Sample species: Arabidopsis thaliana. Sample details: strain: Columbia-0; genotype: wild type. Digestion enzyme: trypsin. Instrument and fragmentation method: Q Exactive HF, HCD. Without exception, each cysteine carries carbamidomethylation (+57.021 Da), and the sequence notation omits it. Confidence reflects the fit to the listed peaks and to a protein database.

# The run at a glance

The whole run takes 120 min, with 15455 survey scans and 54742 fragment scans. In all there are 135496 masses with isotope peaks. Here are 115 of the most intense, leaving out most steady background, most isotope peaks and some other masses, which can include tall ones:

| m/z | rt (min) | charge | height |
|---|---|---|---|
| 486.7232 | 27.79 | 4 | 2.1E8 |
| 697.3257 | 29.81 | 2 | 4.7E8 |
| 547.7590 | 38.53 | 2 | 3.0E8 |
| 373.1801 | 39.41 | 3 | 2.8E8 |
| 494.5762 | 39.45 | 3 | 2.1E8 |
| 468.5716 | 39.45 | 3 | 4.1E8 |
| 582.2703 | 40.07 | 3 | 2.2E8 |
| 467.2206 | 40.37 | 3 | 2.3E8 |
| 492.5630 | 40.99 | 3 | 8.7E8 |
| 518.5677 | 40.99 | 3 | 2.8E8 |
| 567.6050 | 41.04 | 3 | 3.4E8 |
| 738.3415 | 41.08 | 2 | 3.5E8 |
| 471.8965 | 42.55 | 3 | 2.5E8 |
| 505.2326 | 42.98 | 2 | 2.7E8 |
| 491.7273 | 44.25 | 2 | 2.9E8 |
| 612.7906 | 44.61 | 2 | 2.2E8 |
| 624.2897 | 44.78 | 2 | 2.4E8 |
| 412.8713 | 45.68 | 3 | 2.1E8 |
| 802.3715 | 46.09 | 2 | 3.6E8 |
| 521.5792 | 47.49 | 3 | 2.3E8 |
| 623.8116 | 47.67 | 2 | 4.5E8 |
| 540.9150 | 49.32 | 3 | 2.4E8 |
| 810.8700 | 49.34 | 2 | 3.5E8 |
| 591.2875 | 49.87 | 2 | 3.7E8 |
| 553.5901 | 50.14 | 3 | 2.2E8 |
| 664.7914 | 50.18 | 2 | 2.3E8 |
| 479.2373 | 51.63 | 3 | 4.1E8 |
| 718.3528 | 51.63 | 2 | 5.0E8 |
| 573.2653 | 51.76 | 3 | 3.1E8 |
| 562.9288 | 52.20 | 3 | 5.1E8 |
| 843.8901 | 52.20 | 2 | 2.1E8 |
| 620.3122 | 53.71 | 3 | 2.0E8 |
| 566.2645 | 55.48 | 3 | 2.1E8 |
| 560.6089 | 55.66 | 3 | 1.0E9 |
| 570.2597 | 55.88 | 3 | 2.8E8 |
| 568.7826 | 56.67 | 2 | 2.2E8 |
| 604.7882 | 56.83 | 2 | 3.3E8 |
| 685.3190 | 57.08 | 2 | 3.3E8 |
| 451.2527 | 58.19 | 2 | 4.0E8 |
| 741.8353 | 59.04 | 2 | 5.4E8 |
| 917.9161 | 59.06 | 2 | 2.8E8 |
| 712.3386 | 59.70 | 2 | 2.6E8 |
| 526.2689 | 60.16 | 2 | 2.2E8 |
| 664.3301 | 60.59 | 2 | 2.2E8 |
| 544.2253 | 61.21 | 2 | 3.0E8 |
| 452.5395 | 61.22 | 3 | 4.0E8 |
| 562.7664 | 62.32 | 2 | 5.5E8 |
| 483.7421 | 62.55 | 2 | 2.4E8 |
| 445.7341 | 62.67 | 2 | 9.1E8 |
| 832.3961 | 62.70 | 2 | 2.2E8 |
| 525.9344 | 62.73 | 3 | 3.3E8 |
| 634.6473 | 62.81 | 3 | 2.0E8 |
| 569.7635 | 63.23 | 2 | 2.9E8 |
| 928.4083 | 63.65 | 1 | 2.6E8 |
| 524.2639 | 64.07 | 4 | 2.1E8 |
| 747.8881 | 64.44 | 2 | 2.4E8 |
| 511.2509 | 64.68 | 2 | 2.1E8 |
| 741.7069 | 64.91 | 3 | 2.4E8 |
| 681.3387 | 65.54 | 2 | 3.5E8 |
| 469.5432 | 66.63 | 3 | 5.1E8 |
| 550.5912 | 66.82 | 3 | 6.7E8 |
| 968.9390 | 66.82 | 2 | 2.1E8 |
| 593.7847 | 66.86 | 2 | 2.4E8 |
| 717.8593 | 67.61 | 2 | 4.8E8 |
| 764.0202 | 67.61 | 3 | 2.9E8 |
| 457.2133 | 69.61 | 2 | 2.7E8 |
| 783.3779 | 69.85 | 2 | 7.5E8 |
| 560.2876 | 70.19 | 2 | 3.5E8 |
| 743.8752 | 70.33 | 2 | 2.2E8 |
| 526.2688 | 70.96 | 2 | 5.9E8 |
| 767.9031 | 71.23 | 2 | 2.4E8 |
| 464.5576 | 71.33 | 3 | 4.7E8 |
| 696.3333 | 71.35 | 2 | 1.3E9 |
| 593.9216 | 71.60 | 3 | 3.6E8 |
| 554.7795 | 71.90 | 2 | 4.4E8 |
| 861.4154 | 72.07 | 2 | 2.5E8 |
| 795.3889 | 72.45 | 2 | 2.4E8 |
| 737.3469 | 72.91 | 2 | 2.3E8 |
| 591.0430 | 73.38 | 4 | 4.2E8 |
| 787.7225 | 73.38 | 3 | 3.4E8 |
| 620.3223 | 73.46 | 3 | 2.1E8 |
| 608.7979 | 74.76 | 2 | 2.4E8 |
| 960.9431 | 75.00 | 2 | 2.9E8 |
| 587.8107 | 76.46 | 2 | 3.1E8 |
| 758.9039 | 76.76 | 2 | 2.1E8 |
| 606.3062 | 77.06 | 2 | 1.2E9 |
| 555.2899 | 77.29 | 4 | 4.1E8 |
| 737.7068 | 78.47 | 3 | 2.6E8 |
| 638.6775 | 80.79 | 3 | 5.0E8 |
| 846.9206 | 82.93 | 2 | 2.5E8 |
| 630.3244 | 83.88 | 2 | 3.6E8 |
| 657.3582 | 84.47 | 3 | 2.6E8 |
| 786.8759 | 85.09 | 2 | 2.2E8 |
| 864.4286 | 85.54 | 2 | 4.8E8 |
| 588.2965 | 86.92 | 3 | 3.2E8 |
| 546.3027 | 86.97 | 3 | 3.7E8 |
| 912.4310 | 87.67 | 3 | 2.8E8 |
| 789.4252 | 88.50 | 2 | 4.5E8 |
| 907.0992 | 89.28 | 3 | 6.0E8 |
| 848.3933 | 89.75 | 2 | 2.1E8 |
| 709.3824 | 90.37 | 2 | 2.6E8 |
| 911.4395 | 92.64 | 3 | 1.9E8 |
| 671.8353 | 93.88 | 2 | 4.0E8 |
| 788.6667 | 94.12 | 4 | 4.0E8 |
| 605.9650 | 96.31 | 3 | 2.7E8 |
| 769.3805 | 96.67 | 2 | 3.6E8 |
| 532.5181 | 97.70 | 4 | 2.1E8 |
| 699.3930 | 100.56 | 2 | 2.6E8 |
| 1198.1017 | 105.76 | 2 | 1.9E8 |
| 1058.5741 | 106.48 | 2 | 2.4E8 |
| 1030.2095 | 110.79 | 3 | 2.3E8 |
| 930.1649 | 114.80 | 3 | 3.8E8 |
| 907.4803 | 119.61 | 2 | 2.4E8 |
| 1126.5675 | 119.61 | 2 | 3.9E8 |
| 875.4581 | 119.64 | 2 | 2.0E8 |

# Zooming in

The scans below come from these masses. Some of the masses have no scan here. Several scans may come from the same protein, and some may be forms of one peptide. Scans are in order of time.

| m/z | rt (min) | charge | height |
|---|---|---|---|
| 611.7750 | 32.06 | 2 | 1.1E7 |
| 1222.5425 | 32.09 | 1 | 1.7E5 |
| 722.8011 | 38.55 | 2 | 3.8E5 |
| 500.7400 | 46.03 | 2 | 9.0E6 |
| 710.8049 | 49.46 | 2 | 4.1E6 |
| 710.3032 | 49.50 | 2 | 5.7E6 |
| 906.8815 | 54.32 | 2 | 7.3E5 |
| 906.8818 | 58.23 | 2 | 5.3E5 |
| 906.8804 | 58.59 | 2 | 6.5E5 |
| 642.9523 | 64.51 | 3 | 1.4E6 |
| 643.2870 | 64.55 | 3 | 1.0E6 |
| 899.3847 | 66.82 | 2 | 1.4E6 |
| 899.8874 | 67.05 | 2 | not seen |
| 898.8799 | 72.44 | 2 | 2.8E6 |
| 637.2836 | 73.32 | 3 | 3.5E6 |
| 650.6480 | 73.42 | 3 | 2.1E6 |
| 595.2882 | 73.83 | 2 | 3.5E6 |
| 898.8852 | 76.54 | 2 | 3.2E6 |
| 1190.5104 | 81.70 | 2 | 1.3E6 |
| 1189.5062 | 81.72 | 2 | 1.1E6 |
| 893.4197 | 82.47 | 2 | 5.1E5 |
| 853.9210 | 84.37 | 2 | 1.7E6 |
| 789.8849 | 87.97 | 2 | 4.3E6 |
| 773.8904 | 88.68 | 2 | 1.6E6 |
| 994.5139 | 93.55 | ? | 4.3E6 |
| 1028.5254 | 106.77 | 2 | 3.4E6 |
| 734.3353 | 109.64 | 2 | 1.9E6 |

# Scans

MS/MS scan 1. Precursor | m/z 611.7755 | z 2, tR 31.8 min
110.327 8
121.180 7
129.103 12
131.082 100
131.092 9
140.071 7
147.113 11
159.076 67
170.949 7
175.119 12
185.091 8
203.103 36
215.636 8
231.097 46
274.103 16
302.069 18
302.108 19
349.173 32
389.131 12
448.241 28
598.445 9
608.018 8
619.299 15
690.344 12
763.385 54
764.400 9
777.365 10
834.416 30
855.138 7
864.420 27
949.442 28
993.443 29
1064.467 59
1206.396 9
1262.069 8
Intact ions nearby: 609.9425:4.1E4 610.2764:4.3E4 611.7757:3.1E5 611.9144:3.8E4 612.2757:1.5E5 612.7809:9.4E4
Candidate sequences:
1. SADDASEVVSDK | 99%
Annotated peaks:
ion	m/z
y1-18	129.10
a2	131.08
y1	147.11
b2	159.08
b3	274.10
y3	349.17
b4	389.13
y4	448.24
y7	763.39
y8	834.42
y9	949.44
y10	1064.47

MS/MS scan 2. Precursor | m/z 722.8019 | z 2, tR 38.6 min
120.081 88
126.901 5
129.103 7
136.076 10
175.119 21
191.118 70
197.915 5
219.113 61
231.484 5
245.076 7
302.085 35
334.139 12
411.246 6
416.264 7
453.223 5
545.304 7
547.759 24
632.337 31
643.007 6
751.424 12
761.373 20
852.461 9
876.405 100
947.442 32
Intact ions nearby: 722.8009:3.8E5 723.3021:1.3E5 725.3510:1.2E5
Candidate sequences: no reliable match

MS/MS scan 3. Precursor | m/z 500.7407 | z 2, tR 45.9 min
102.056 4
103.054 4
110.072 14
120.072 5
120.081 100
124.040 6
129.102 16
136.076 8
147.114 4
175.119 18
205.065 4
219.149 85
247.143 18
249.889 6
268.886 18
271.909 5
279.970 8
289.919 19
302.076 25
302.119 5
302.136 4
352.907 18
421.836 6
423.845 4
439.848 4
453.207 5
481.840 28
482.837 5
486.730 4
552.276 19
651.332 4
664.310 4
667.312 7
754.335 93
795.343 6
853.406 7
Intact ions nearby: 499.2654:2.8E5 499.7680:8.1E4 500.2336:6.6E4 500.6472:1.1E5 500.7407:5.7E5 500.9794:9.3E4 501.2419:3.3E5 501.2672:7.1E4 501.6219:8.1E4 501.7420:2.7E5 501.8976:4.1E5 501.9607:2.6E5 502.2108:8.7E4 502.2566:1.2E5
Candidate sequences:
1. FVSDVYDR | 99%
Annotated peaks:
ion	m/z
imm F	120.08
imm Y	136.08
y1	175.12
a2	219.15
b2	247.14
internal VSD	302.14
y3	453.21
y4	552.28
y6	754.34
y7	853.41

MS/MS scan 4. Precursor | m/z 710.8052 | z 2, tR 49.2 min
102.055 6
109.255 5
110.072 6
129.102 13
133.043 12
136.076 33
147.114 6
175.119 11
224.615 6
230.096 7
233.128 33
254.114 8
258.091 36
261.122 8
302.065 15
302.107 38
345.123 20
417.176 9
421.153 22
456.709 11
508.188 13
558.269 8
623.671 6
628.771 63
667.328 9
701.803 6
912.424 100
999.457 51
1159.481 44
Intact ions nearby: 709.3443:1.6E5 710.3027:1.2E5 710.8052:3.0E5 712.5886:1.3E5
Candidate sequences:
1. YPCSPGAEYYGR via the M+1 peak | 99%
Annotated peaks:
ion	m/z
imm E	102.06
imm C(cam)	133.04
imm Y	136.08
y1	175.12
internal PC-28	230.10
a2	233.13
internal PC	258.09
b2	261.12
internal PCS	345.12
b3	421.15
y8(2+)	456.71
b4	508.19
y4	558.27
y11(2+)	628.77
p-17(2+)	701.80
y8	912.42
y9	999.46
y10	1159.48

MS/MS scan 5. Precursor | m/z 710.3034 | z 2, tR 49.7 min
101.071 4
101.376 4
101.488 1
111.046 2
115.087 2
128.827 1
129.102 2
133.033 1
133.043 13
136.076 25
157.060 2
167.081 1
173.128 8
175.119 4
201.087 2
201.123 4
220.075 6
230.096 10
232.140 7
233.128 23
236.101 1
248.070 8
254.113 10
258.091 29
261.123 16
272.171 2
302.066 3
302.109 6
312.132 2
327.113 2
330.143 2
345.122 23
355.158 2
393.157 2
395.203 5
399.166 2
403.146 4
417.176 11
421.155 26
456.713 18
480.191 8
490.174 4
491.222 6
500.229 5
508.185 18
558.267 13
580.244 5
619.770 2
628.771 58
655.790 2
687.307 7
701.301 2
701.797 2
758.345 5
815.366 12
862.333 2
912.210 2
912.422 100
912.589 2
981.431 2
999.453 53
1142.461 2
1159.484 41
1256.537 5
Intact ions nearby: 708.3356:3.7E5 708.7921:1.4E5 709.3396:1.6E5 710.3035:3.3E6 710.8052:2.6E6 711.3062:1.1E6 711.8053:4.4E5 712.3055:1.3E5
Candidate sequences:
1. YPCSPGAEYYGR | 99%
Annotated peaks:
ion	m/z
imm C(cam)	133.04
imm Y	136.08
y1	175.12
internal AE	201.09
internal CS-28	220.08
internal PC-28	230.10
y2	232.14
a2	233.13
internal CS	248.07
internal PC	258.09
b2	261.12
internal PCS-18	327.11
internal PCS	345.12
internal PGAE	355.16
a3	393.16
y3	395.20
b3-18	403.15
b3	421.16
y8(2+)	456.71
a4	480.19
b4-18	490.17
y9-18(2+)	491.22
y9(2+)	500.23
b4	508.19
y4	558.27
y10(2+)	580.24
y11-18(2+)	619.77
y11(2+)	628.77
y5	687.31
p-18(2+)	701.30
p-17(2+)	701.80
y6	758.35
y7	815.37
b8	862.33
y8	912.42
y9-18	981.43
y9	999.45
y10-17	1142.46
y10	1159.48
y11	1256.54

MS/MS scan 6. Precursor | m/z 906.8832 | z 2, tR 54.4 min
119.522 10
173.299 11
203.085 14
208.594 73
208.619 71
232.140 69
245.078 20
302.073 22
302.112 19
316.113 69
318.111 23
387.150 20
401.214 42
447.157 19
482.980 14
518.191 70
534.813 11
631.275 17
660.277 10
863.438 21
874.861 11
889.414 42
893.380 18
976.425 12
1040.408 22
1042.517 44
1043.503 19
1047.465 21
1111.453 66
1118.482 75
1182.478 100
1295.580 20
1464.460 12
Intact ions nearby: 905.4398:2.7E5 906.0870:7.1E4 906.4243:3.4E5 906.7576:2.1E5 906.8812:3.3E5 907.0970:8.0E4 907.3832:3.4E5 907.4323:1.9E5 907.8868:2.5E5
Candidate sequences:
1. AMDEAIAAM[+15.9949]NGM[+15.9949]DLDGR | 99%
Annotated peaks:
ion	m/z
b2	203.09
y2	232.14
internal DE	245.08
internal DEA	316.11
b3	318.11
b4	447.16
b5	518.19
b6	631.28
y8	893.38
y9	1040.41
y10	1111.45
y11-64	1118.48
y11	1182.48
y12	1295.58

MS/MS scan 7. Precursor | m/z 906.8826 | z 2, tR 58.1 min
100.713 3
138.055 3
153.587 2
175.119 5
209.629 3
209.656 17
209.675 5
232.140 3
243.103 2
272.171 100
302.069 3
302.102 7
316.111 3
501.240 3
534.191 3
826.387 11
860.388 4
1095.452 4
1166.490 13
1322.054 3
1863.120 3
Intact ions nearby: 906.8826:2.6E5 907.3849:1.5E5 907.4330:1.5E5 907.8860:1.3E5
Candidate sequences:
1. AM[+15.9949]DEAIAAM[+15.9949]NGMDLDGR | 50%
2. AM[+15.9949]DEAIAAMNGM[+15.9949]DLDGR | 40%
Annotated peaks, assuming the first:
ion	m/z
y1	175.12
y2	232.14
b5	534.19
y10	1095.45
y11	1166.49

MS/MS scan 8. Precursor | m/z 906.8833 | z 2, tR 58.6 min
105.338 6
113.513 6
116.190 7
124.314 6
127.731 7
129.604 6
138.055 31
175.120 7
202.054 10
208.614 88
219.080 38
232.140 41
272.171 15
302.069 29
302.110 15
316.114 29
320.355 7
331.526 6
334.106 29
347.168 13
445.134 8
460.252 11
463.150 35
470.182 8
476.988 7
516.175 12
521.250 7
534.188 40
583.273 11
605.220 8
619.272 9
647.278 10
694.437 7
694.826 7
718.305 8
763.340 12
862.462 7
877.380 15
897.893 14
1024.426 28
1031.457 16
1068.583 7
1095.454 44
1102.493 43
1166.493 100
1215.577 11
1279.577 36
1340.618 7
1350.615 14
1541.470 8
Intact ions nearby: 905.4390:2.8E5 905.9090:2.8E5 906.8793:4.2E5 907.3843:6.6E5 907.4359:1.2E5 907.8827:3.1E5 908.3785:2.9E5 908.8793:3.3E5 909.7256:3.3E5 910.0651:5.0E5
Candidate sequences:
1. AM[+15.9949]DEAIAAM[+15.9949]NGMDLDGR | 99%
Annotated peaks:
ion	m/z
y1	175.12
b2	219.08
y2	232.14
internal DEA	316.11
b3	334.11
y3	347.17
b4-18	445.13
y4	460.25
b4	463.15
b5-18	516.18
b5	534.19
b6-64	583.27
a6	619.27
b6	647.28
b7	718.31
y7	763.34
y8	877.38
y9	1024.43
y10-64	1031.46
y10	1095.45
y11-64	1102.49
y11	1166.49
y12-64	1215.58
y12	1279.58
y13	1350.62

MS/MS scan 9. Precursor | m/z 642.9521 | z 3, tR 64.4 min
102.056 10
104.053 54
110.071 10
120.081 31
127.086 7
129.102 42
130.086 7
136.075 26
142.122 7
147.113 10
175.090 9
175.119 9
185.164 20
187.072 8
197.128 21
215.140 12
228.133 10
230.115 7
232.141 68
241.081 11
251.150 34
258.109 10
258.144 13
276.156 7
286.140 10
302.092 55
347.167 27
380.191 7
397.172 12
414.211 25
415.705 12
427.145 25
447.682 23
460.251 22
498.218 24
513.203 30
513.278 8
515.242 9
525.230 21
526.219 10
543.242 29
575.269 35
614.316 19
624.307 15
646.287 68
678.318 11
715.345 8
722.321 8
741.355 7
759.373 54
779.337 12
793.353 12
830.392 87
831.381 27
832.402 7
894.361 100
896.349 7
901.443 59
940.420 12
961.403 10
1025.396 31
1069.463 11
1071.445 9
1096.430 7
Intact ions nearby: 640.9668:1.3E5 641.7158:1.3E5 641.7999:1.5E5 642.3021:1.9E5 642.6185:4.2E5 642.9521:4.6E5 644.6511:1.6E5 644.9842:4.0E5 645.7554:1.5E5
Candidate sequences:
1. KAMDEAIAAMN[+0.9840]GM[+15.9949]DLDGR via the M+1 peak | 90%
Annotated peaks:
ion	m/z
imm E	102.06
imm M	104.05
y1	175.12
y2	232.14
internal LDG	286.14
y3	347.17
b7(2+)	380.19
b8(2+)	415.71
y8(2+)	447.68
y4	460.25
y9(2+)	513.20
y5	575.27
b6	646.29
y6	722.32
b7-18	741.36
b7	759.37
y7	779.34
b8	830.39
y8	894.36
b9	901.44
y9-64	961.40
y9	1025.40
y10	1096.43

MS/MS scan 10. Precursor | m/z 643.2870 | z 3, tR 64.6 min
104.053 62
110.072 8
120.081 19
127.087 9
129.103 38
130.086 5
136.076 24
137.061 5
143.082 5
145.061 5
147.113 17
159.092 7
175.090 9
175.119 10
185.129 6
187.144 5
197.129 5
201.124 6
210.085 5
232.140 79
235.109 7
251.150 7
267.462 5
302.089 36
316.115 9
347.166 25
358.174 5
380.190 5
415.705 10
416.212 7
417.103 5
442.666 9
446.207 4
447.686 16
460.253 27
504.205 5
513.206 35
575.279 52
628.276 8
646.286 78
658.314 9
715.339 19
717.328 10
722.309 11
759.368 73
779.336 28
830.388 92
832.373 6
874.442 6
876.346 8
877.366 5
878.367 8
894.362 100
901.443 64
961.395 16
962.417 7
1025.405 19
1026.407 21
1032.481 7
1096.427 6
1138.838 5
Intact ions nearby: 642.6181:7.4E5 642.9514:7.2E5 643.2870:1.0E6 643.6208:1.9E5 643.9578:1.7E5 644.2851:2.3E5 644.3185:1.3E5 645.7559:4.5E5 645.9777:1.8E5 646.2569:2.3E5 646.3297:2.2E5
Candidate sequences:
1. KAMDEAIAAMN[+0.9840]GM[+15.9949]DLDGR via the M+2 peak | 90%
Annotated peaks:
ion	m/z
imm M	104.05
internal AA	143.08
y1	175.12
internal AI	185.13
y2	232.14
internal DEA	316.12
y3	347.17
b7(2+)	380.19
b8(2+)	415.71
b4	446.21
y8(2+)	447.69
y4	460.25
y9-18(2+)	504.21
y9(2+)	513.21
y5	575.28
b6-18	628.28
b6	646.29
y6-64	658.31
y7-64	715.34
y6	722.31
b7	759.37
y7	779.34
y8-18	876.35
y8	894.36
b9	901.44
y9	1025.41
y9 iso1	1026.41
b10	1032.48
y10	1096.43

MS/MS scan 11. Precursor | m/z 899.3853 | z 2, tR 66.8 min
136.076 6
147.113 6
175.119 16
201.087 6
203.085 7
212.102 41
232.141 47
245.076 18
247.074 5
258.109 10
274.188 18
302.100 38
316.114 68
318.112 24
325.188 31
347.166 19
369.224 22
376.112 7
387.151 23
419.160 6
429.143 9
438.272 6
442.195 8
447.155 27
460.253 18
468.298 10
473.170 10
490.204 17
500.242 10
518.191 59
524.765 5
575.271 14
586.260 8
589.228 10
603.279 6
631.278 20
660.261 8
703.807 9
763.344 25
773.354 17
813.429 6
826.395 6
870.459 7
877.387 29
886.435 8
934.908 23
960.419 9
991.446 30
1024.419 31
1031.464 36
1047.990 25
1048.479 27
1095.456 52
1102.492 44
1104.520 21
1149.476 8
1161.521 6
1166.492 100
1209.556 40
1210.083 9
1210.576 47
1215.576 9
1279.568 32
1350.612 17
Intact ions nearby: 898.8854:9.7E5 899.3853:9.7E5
Candidate sequences:
1. AMDEAIAAM[+15.9949]NGMDLDGR via the M+1 peak | 99%
Annotated peaks:
ion	m/z
y1	175.12
internal EA	201.09
b2	203.09
y2	232.14
internal DE	245.08
internal MD	247.07
internal DEA	316.11
b3	318.11
y3	347.17
a4	419.16
b4-18	429.14
b4	447.16
y4	460.25
b5	518.19
y5	575.27
a6	603.28
b6	631.28
y7	763.34
b8	773.35
y8	877.39
y9-64	960.42
y9	1024.42
y10-64	1031.46
y10	1095.46
y11-64	1102.49
y11-17	1149.48
y11	1166.49
y12-64	1215.58
y12	1279.57
y13	1350.61

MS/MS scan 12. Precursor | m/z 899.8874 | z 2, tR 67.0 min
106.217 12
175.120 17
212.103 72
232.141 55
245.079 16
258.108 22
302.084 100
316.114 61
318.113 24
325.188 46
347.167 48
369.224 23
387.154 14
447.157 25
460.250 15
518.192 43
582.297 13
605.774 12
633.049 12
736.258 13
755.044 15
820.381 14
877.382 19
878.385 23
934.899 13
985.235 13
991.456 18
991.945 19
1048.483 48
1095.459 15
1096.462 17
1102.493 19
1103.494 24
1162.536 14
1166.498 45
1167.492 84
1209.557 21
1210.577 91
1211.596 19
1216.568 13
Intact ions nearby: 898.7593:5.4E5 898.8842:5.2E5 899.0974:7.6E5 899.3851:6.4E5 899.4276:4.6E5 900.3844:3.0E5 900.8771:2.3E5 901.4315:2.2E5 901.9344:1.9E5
Candidate sequences:
1. AMDEAIAAM[+15.9949]NGMDLDGR via the M+2 peak | 98%
Annotated peaks:
ion	m/z
y1	175.12
y2	232.14
internal DEA	316.11
b3	318.11
y3	347.17
b4	447.16
y4	460.25
b5	518.19
y8	877.38
y8 iso1	878.39
y10	1095.46
y10 iso1	1096.46
y11-64	1102.49
y11-64 iso1	1103.49
y11	1166.50
y11 iso1	1167.49

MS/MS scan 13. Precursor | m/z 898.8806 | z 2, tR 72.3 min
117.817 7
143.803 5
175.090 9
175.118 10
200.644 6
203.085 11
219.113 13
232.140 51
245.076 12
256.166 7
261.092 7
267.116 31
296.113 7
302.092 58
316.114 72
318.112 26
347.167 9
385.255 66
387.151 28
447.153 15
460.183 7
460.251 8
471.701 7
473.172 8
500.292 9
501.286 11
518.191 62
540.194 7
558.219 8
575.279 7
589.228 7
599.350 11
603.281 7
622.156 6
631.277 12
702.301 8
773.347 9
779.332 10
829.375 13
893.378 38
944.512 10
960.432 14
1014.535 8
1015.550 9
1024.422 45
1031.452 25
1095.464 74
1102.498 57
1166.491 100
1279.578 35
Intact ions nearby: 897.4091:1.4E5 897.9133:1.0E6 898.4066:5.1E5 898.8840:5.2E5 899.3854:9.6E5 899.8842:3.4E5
Against scan 6, this peptide measures about 16.01 Da lighter. Shared peaks include scan 6's b2, b3, b4, b5, b6, y2 and y8. Moved by the same mass: that scan's y9 to 1024.42, y10 to 1095.46, y11 to 1166.49, y12 to 1279.58.
Candidate sequences:
1. AMDEAIAAMNGM[+15.9949]DLDGR | 99%
Annotated peaks:
ion	m/z
a2	175.09
y1	175.12
b2	203.09
y2	232.14
internal DE	245.08
internal AIA	256.17
internal DEA	316.11
b3	318.11
y3	347.17
b4	447.15
y4	460.25
b5	518.19
y5	575.28
a6	603.28
b6	631.28
b8	773.35
y7	779.33
y8-64	829.38
y8	893.38
y9	1024.42
y10-64	1031.45
y10	1095.46
y11-64	1102.50
y11	1166.49
y12	1279.58

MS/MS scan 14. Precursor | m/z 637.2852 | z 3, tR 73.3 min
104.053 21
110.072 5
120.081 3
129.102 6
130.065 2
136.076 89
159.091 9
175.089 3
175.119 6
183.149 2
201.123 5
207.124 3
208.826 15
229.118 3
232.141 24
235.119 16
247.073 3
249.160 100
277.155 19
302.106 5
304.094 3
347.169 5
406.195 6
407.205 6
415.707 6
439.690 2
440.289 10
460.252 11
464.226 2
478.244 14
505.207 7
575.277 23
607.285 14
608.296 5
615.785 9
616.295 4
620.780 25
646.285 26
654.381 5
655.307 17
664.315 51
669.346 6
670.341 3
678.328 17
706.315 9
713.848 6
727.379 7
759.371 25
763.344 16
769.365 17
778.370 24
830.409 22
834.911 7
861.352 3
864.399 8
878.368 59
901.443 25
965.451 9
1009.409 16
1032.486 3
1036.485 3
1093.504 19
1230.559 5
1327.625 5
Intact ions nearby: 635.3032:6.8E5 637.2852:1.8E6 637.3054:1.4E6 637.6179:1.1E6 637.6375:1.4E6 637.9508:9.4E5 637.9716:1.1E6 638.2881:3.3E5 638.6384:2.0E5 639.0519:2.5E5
Compared with scan 8, the neutral mass is about 97.08 Da heavier. Shared peaks include that scan's y1, y2, y3, y4 and y7.
Candidate sequences:
1. KAMDEAIAAMN[+0.9840]GMDLDGR | 99%
Annotated peaks:
ion	m/z
imm M	104.05
y1	175.12
y2	232.14
internal MN[+0.9840]G	304.09
y3	347.17
b8(2+)	415.71
y8(2+)	439.69
y4	460.25
y9(2+)	505.21
y5	575.28
b6	646.29
y6	706.32
b7	759.37
y7	763.34
b8	830.41
y8	878.37
b9	901.44
y9	1009.41
b10	1032.49

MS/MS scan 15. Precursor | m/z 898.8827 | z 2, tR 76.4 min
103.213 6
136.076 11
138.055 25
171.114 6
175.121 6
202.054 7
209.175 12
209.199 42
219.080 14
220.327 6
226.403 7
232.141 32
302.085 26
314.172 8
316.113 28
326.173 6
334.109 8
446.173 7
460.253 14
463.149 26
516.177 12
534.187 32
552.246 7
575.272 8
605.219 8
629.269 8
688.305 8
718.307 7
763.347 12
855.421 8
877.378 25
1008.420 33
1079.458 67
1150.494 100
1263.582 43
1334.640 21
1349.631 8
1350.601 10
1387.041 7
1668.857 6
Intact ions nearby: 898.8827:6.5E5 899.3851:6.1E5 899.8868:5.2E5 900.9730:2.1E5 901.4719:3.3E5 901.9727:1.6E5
The same precursor as scan 13, but 4 min later. A modification may sit on another residue here, which would move the fragments between the two sites. Shared peaks include scan 13's y1, y2, y4 and y5.
Candidate sequences:
1. AM[+15.9949]DEAIAAMNGMDLDGR | 99%
Annotated peaks:
ion	m/z
y1	175.12
b2	219.08
y2	232.14
internal EAI	314.17
internal DEA	316.11
b3	334.11
y4	460.25
b4	463.15
b5-18	516.18
b5	534.19
y5	575.27
b6-18	629.27
y6-18	688.31
b7	718.31
y7	763.35
y8	877.38
y9	1008.42
y10	1079.46
y11	1150.49
y12	1263.58
y13	1334.64

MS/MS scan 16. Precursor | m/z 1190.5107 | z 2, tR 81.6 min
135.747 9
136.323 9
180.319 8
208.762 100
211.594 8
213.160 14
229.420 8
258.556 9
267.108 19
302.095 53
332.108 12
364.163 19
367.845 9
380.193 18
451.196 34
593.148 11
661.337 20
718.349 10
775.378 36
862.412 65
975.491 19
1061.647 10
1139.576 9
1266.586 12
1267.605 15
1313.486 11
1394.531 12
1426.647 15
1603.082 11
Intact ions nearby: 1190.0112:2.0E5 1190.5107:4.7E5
Candidate sequences:
1. LVSCDDDFCYQISGGPLSGCK via the M+2 peak | 90%
Annotated peaks:
ion	m/z
b2	213.16
y3	364.16
y4	451.20
y6	661.34
y7	718.35
y8	775.38
y9	862.41
y10	975.49
y13	1426.65

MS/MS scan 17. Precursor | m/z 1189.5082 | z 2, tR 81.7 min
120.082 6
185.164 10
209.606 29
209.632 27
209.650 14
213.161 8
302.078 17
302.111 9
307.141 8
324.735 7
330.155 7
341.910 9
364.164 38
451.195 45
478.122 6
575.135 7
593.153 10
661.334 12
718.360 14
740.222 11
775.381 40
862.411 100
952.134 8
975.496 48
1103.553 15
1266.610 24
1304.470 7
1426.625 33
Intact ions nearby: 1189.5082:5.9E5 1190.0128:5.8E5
Candidate sequences:
1. LVSCDDDFCYQISGGPLSGCK | 99%
Annotated peaks:
ion	m/z
imm F	120.08
a2	185.16
b2	213.16
y2	307.14
y3	364.16
y4	451.20
internal SCDD	478.12
y6	661.33
y7	718.36
y8	775.38
y9	862.41
y10	975.50
y11	1103.55
y12	1266.61
y13	1426.63

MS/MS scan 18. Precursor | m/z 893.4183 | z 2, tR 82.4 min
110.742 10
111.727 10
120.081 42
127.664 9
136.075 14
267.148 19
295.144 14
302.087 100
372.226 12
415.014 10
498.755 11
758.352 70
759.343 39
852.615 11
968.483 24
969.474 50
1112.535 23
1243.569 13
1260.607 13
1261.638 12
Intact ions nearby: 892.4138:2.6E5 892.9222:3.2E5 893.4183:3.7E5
Candidate sequences:
1. FFTEFGSPIPENENR via the M+2 peak | 90%
Annotated peaks:
ion	m/z
imm F	120.08
a2	267.15
b2	295.14
y6	758.35
y8	968.48
y10	1112.54

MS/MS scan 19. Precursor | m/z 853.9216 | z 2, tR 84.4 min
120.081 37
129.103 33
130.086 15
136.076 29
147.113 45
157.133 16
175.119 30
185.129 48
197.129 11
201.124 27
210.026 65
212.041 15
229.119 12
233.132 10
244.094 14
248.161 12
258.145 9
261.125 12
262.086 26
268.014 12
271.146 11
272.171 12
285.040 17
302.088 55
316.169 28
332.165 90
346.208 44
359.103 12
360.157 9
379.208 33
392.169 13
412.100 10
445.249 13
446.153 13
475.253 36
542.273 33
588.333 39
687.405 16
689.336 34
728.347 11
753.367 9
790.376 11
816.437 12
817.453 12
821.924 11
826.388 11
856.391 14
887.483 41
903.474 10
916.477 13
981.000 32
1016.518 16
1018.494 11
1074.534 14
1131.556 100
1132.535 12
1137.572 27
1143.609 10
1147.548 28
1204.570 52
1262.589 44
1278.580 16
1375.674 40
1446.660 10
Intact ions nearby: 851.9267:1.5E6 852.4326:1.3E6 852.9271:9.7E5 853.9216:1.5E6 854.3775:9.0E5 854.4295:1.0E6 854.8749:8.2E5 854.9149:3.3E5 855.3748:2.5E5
Candidate sequences:
1. LAM[+15.9949]LMDEAEVLEAQK | 99%
Annotated peaks:
ion	m/z
y1-18	129.10
y1-17	130.09
y1	147.11
a2	157.13
b2	185.13
y2-17	258.15
b3	332.17
y3	346.21
internal LMD	360.16
internal M[+15.9949]LM	392.17
b4	445.25
y4	475.25
y5	588.33
y6	687.41
y7	816.44
p-64(2+)	821.92
y8	887.48
y9	1016.52
y10	1131.56
y11	1262.59
y12	1375.67
Looks chimeric with: M[+15.9949]NNQGEDTLFYGFR [z=2] - y1 175.12, b2 262.09, y3 379.21, y4 542.27, y5 689.34, y7 903.47, y8 1018.49, y9 1147.55, y10 1204.57, y12 1446.66

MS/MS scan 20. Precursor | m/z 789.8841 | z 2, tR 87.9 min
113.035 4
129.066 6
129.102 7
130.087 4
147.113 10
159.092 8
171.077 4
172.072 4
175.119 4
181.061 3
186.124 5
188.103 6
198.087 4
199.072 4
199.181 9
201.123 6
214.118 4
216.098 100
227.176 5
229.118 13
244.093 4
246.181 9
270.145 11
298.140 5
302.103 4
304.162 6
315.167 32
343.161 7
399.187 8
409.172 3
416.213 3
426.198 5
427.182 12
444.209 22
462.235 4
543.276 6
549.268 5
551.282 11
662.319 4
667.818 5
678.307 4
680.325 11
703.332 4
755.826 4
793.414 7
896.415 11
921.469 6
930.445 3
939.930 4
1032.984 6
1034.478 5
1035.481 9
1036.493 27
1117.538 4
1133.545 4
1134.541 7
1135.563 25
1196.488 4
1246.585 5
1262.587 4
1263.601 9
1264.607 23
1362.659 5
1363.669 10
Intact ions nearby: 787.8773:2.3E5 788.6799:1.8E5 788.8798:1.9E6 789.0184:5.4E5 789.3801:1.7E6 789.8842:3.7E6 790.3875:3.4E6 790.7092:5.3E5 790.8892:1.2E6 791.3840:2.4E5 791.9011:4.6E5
Candidate sequences:
1. TNVEVDQIESW[+31.9898]VK | 90%
Annotated peaks:
ion	m/z
y1-18	129.10
y1-17	130.09
y1	147.11
imm W	159.09
internal NV-28	186.12
a2	188.10
b2-18	198.09
b2-17	199.07
internal VE-28	201.12
internal NV	214.12
b2	216.10
internal VE	229.12
internal DQ	244.09
y2	246.18
b3-17	298.14
b3	315.17
internal NVE	343.16
a4	416.21
b4-18	426.20
b4-17	427.18
b4	444.21
b5	543.28
y4	551.28
y5-18	662.32
y5	680.33
y6	793.41
y7	921.47
y8	1036.49
y9	1135.56
y10-18	1246.59
y10	1264.61
y11	1363.67

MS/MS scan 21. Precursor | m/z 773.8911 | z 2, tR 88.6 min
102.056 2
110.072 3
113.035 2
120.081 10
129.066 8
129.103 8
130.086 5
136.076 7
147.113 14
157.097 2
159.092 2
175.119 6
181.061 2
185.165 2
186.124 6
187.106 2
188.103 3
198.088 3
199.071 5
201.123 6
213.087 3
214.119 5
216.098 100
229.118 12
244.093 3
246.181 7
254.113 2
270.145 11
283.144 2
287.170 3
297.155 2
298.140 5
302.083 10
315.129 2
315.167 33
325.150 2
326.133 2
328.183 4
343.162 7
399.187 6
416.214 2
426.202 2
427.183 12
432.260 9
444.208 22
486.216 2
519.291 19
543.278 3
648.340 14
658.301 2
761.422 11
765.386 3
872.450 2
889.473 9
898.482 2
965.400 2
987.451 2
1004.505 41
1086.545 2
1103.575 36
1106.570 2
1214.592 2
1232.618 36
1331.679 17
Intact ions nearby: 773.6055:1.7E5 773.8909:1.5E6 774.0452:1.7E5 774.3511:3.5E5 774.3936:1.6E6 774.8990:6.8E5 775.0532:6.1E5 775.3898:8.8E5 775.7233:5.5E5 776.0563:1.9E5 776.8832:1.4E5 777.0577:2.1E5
Relative to scan 20, the neutral mass is about 31.99 Da lighter. Recurring here: that scan's b2, b3, b4, b5, y1 and y2. Moved by the same mass: that scan's y4 to 519.29, y5 to 648.34, y6 to 761.42, y7 to 889.47, y8 to 1004.51.
Candidate sequences:
1. TNVEVDQIESWVK | 99%
Annotated peaks:
ion	m/z
imm E	102.06
y1-18	129.10
y1-17	130.09
y1	147.11
imm W	159.09
internal NV-28	186.12
a2	188.10
b2-18	198.09
b2-17	199.07
internal VE-28	201.12
internal NV	214.12
b2	216.10
internal VE	229.12
internal DQ	244.09
y2	246.18
a3	287.17
b3-18	297.16
b3-17	298.14
b3	315.17
internal NVE-18	325.15
internal NVE	343.16
a4	416.21
b4-18	426.20
b4-17	427.18
y3	432.26
b4	444.21
internal DQIE	486.22
y4	519.29
b5	543.28
y5	648.34
b6	658.30
y6	761.42
p-17(2+)	765.39
y7-17	872.45
y7	889.47
y8	1004.51
y9-17	1086.55
y9	1103.58
y10-18	1214.59
y10	1232.62
y11	1331.68

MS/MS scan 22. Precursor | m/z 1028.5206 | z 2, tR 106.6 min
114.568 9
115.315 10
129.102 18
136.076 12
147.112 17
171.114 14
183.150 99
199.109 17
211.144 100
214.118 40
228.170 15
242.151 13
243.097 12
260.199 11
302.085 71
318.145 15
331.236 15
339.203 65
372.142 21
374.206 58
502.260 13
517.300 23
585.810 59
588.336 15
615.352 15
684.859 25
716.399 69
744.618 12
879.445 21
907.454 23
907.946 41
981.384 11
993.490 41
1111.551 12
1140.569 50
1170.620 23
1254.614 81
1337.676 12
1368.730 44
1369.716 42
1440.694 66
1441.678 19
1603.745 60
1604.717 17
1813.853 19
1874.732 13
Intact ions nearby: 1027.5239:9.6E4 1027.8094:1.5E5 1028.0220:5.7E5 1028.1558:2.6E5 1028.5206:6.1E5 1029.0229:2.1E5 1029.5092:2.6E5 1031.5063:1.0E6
Candidate sequences:
1. GALPIYWNFNYGAAGEALK via the M+1 peak | 99%
Annotated peaks:
ion	m/z
y1-18	129.10
imm Y	136.08
y1	147.11
internal LP-28	183.15
internal LP	211.14
b3	242.15
y2	260.20
y3	331.24
b4	339.20
internal PIY	374.21
y5	517.30
y6	588.34
b6	615.35
y8	716.40
y9	879.45
y16(2+)	907.45
y10	993.49
y11	1140.57
y12	1254.61
y13	1440.69
y14	1603.75

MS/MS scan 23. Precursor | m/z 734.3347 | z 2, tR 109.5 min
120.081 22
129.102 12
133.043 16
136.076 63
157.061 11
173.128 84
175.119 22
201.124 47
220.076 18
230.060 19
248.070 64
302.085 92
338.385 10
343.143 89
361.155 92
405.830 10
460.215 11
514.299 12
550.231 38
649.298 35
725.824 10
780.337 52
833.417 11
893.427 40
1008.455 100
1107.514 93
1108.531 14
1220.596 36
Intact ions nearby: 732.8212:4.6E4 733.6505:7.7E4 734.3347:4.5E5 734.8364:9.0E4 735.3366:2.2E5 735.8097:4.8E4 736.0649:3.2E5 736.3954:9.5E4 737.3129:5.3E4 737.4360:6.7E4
Candidate sequences:
1. CSLVDLMVEMDR | 99%
Annotated peaks:
ion	m/z
a1	133.04
internal SL-28	173.13
y1	175.12
internal SL	201.12
a2	220.08
b2-18	230.06
b2	248.07
b3-18	343.14
b3	361.16
b4	460.22
y4	550.23
y5	649.30
p-17(2+)	725.82
y6	780.34
y7	893.43
y8	1008.46
y9	1107.51
y10	1220.60

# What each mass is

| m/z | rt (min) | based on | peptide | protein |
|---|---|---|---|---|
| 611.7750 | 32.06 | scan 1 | SADDASEVVSDK | PDIL1-1 |
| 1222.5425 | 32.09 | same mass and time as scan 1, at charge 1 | SADDASEVVSDK | PDIL1-1 |
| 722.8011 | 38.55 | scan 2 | not assigned | - |
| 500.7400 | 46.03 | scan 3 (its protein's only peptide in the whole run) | FVSDVYDR | PCMP-H76 (rests on one peptide) |
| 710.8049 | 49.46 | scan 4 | YPCSPGAEYYGR via the M+1 peak | hypothetical protein (A0A7G2DQ94) |
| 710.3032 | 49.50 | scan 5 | YPCSPGAEYYGR | hypothetical protein (A0A7G2DQ94) |
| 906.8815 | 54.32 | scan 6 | AMDEAIAAM[+15.9949]NGM[+15.9949]DLDGR | RZ1A |
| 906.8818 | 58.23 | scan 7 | AM[+15.9949]DEAIAAM[+15.9949]NGMDLDGR (site uncertain) | RZ1A |
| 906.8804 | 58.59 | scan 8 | AM[+15.9949]DEAIAAM[+15.9949]NGMDLDGR | RZ1A |
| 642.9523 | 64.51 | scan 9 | KAMDEAIAAMN[+0.9840]GM[+15.9949]DLDGR via the M+1 peak | RZ1A |
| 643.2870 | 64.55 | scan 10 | KAMDEAIAAMN[+0.9840]GM[+15.9949]DLDGR via the M+2 peak | RZ1A |
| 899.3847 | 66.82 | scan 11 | AMDEAIAAM[+15.9949]NGMDLDGR via the M+1 peak | RZ1A |
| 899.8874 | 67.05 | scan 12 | AMDEAIAAM[+15.9949]NGMDLDGR via the M+2 peak | RZ1A |
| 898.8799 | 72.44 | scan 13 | AMDEAIAAMNGM[+15.9949]DLDGR | RZ1A |
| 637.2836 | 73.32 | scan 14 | KAMDEAIAAMN[+0.9840]GMDLDGR | RZ1A |
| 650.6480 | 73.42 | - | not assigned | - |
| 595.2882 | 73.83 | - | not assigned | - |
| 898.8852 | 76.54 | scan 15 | AM[+15.9949]DEAIAAMNGMDLDGR | RZ1A |
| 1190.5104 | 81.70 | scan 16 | LVSCDDDFCYQISGGPLSGCK via the M+2 peak | hypothetical protein (A0A7G2DQ94) |
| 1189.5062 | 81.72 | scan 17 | LVSCDDDFCYQISGGPLSGCK | hypothetical protein (A0A7G2DQ94) |
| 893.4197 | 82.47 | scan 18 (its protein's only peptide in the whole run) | FFTEFGSPIPENENR via the M+2 peak | ABCG1 (rests on one peptide) |
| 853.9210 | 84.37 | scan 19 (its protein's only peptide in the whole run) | LAM[+15.9949]LMDEAEVLEAQK | hypothetical protein (A0A5S9XAE5) (rests on one peptide) |
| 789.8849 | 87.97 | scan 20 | TNVEVDQIESW[+31.9898]VK | PDIL1-1 |
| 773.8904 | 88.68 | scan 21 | TNVEVDQIESWVK | PDIL1-1 |
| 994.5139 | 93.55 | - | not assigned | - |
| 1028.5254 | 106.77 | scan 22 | GALPIYWNFNYGAAGEALK via the M+1 peak | hypothetical protein (A0A7G2DQ94) |
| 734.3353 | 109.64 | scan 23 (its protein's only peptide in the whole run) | CSLVDLMVEMDR | QUA3 (rests on one peptide) |

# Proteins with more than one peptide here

- Scans 1, 20 and 21: 2 peptides of Protein disulfide isomerase-like 1-1 (PDIL1-1, Q9XI01). These scans cover residues 149-160 and 340-352 of its 501 residues.
- Scans 4, 5, 16, 17 and 22: 3 peptides of hypothetical protein (AT9943_LOCUS440, A0A7G2DQ94). These scans cover residues 140-170 and 440-460 of its 788 residues.
- Scans 6, 7, 8, 9, 10, 11, 12, 13, 14 and 15: 2 peptides of Glycine-rich RNA-binding protein RZ1A (RZ1A, Q9LIN3). These scans cover residues 59-76 of its 245 residues.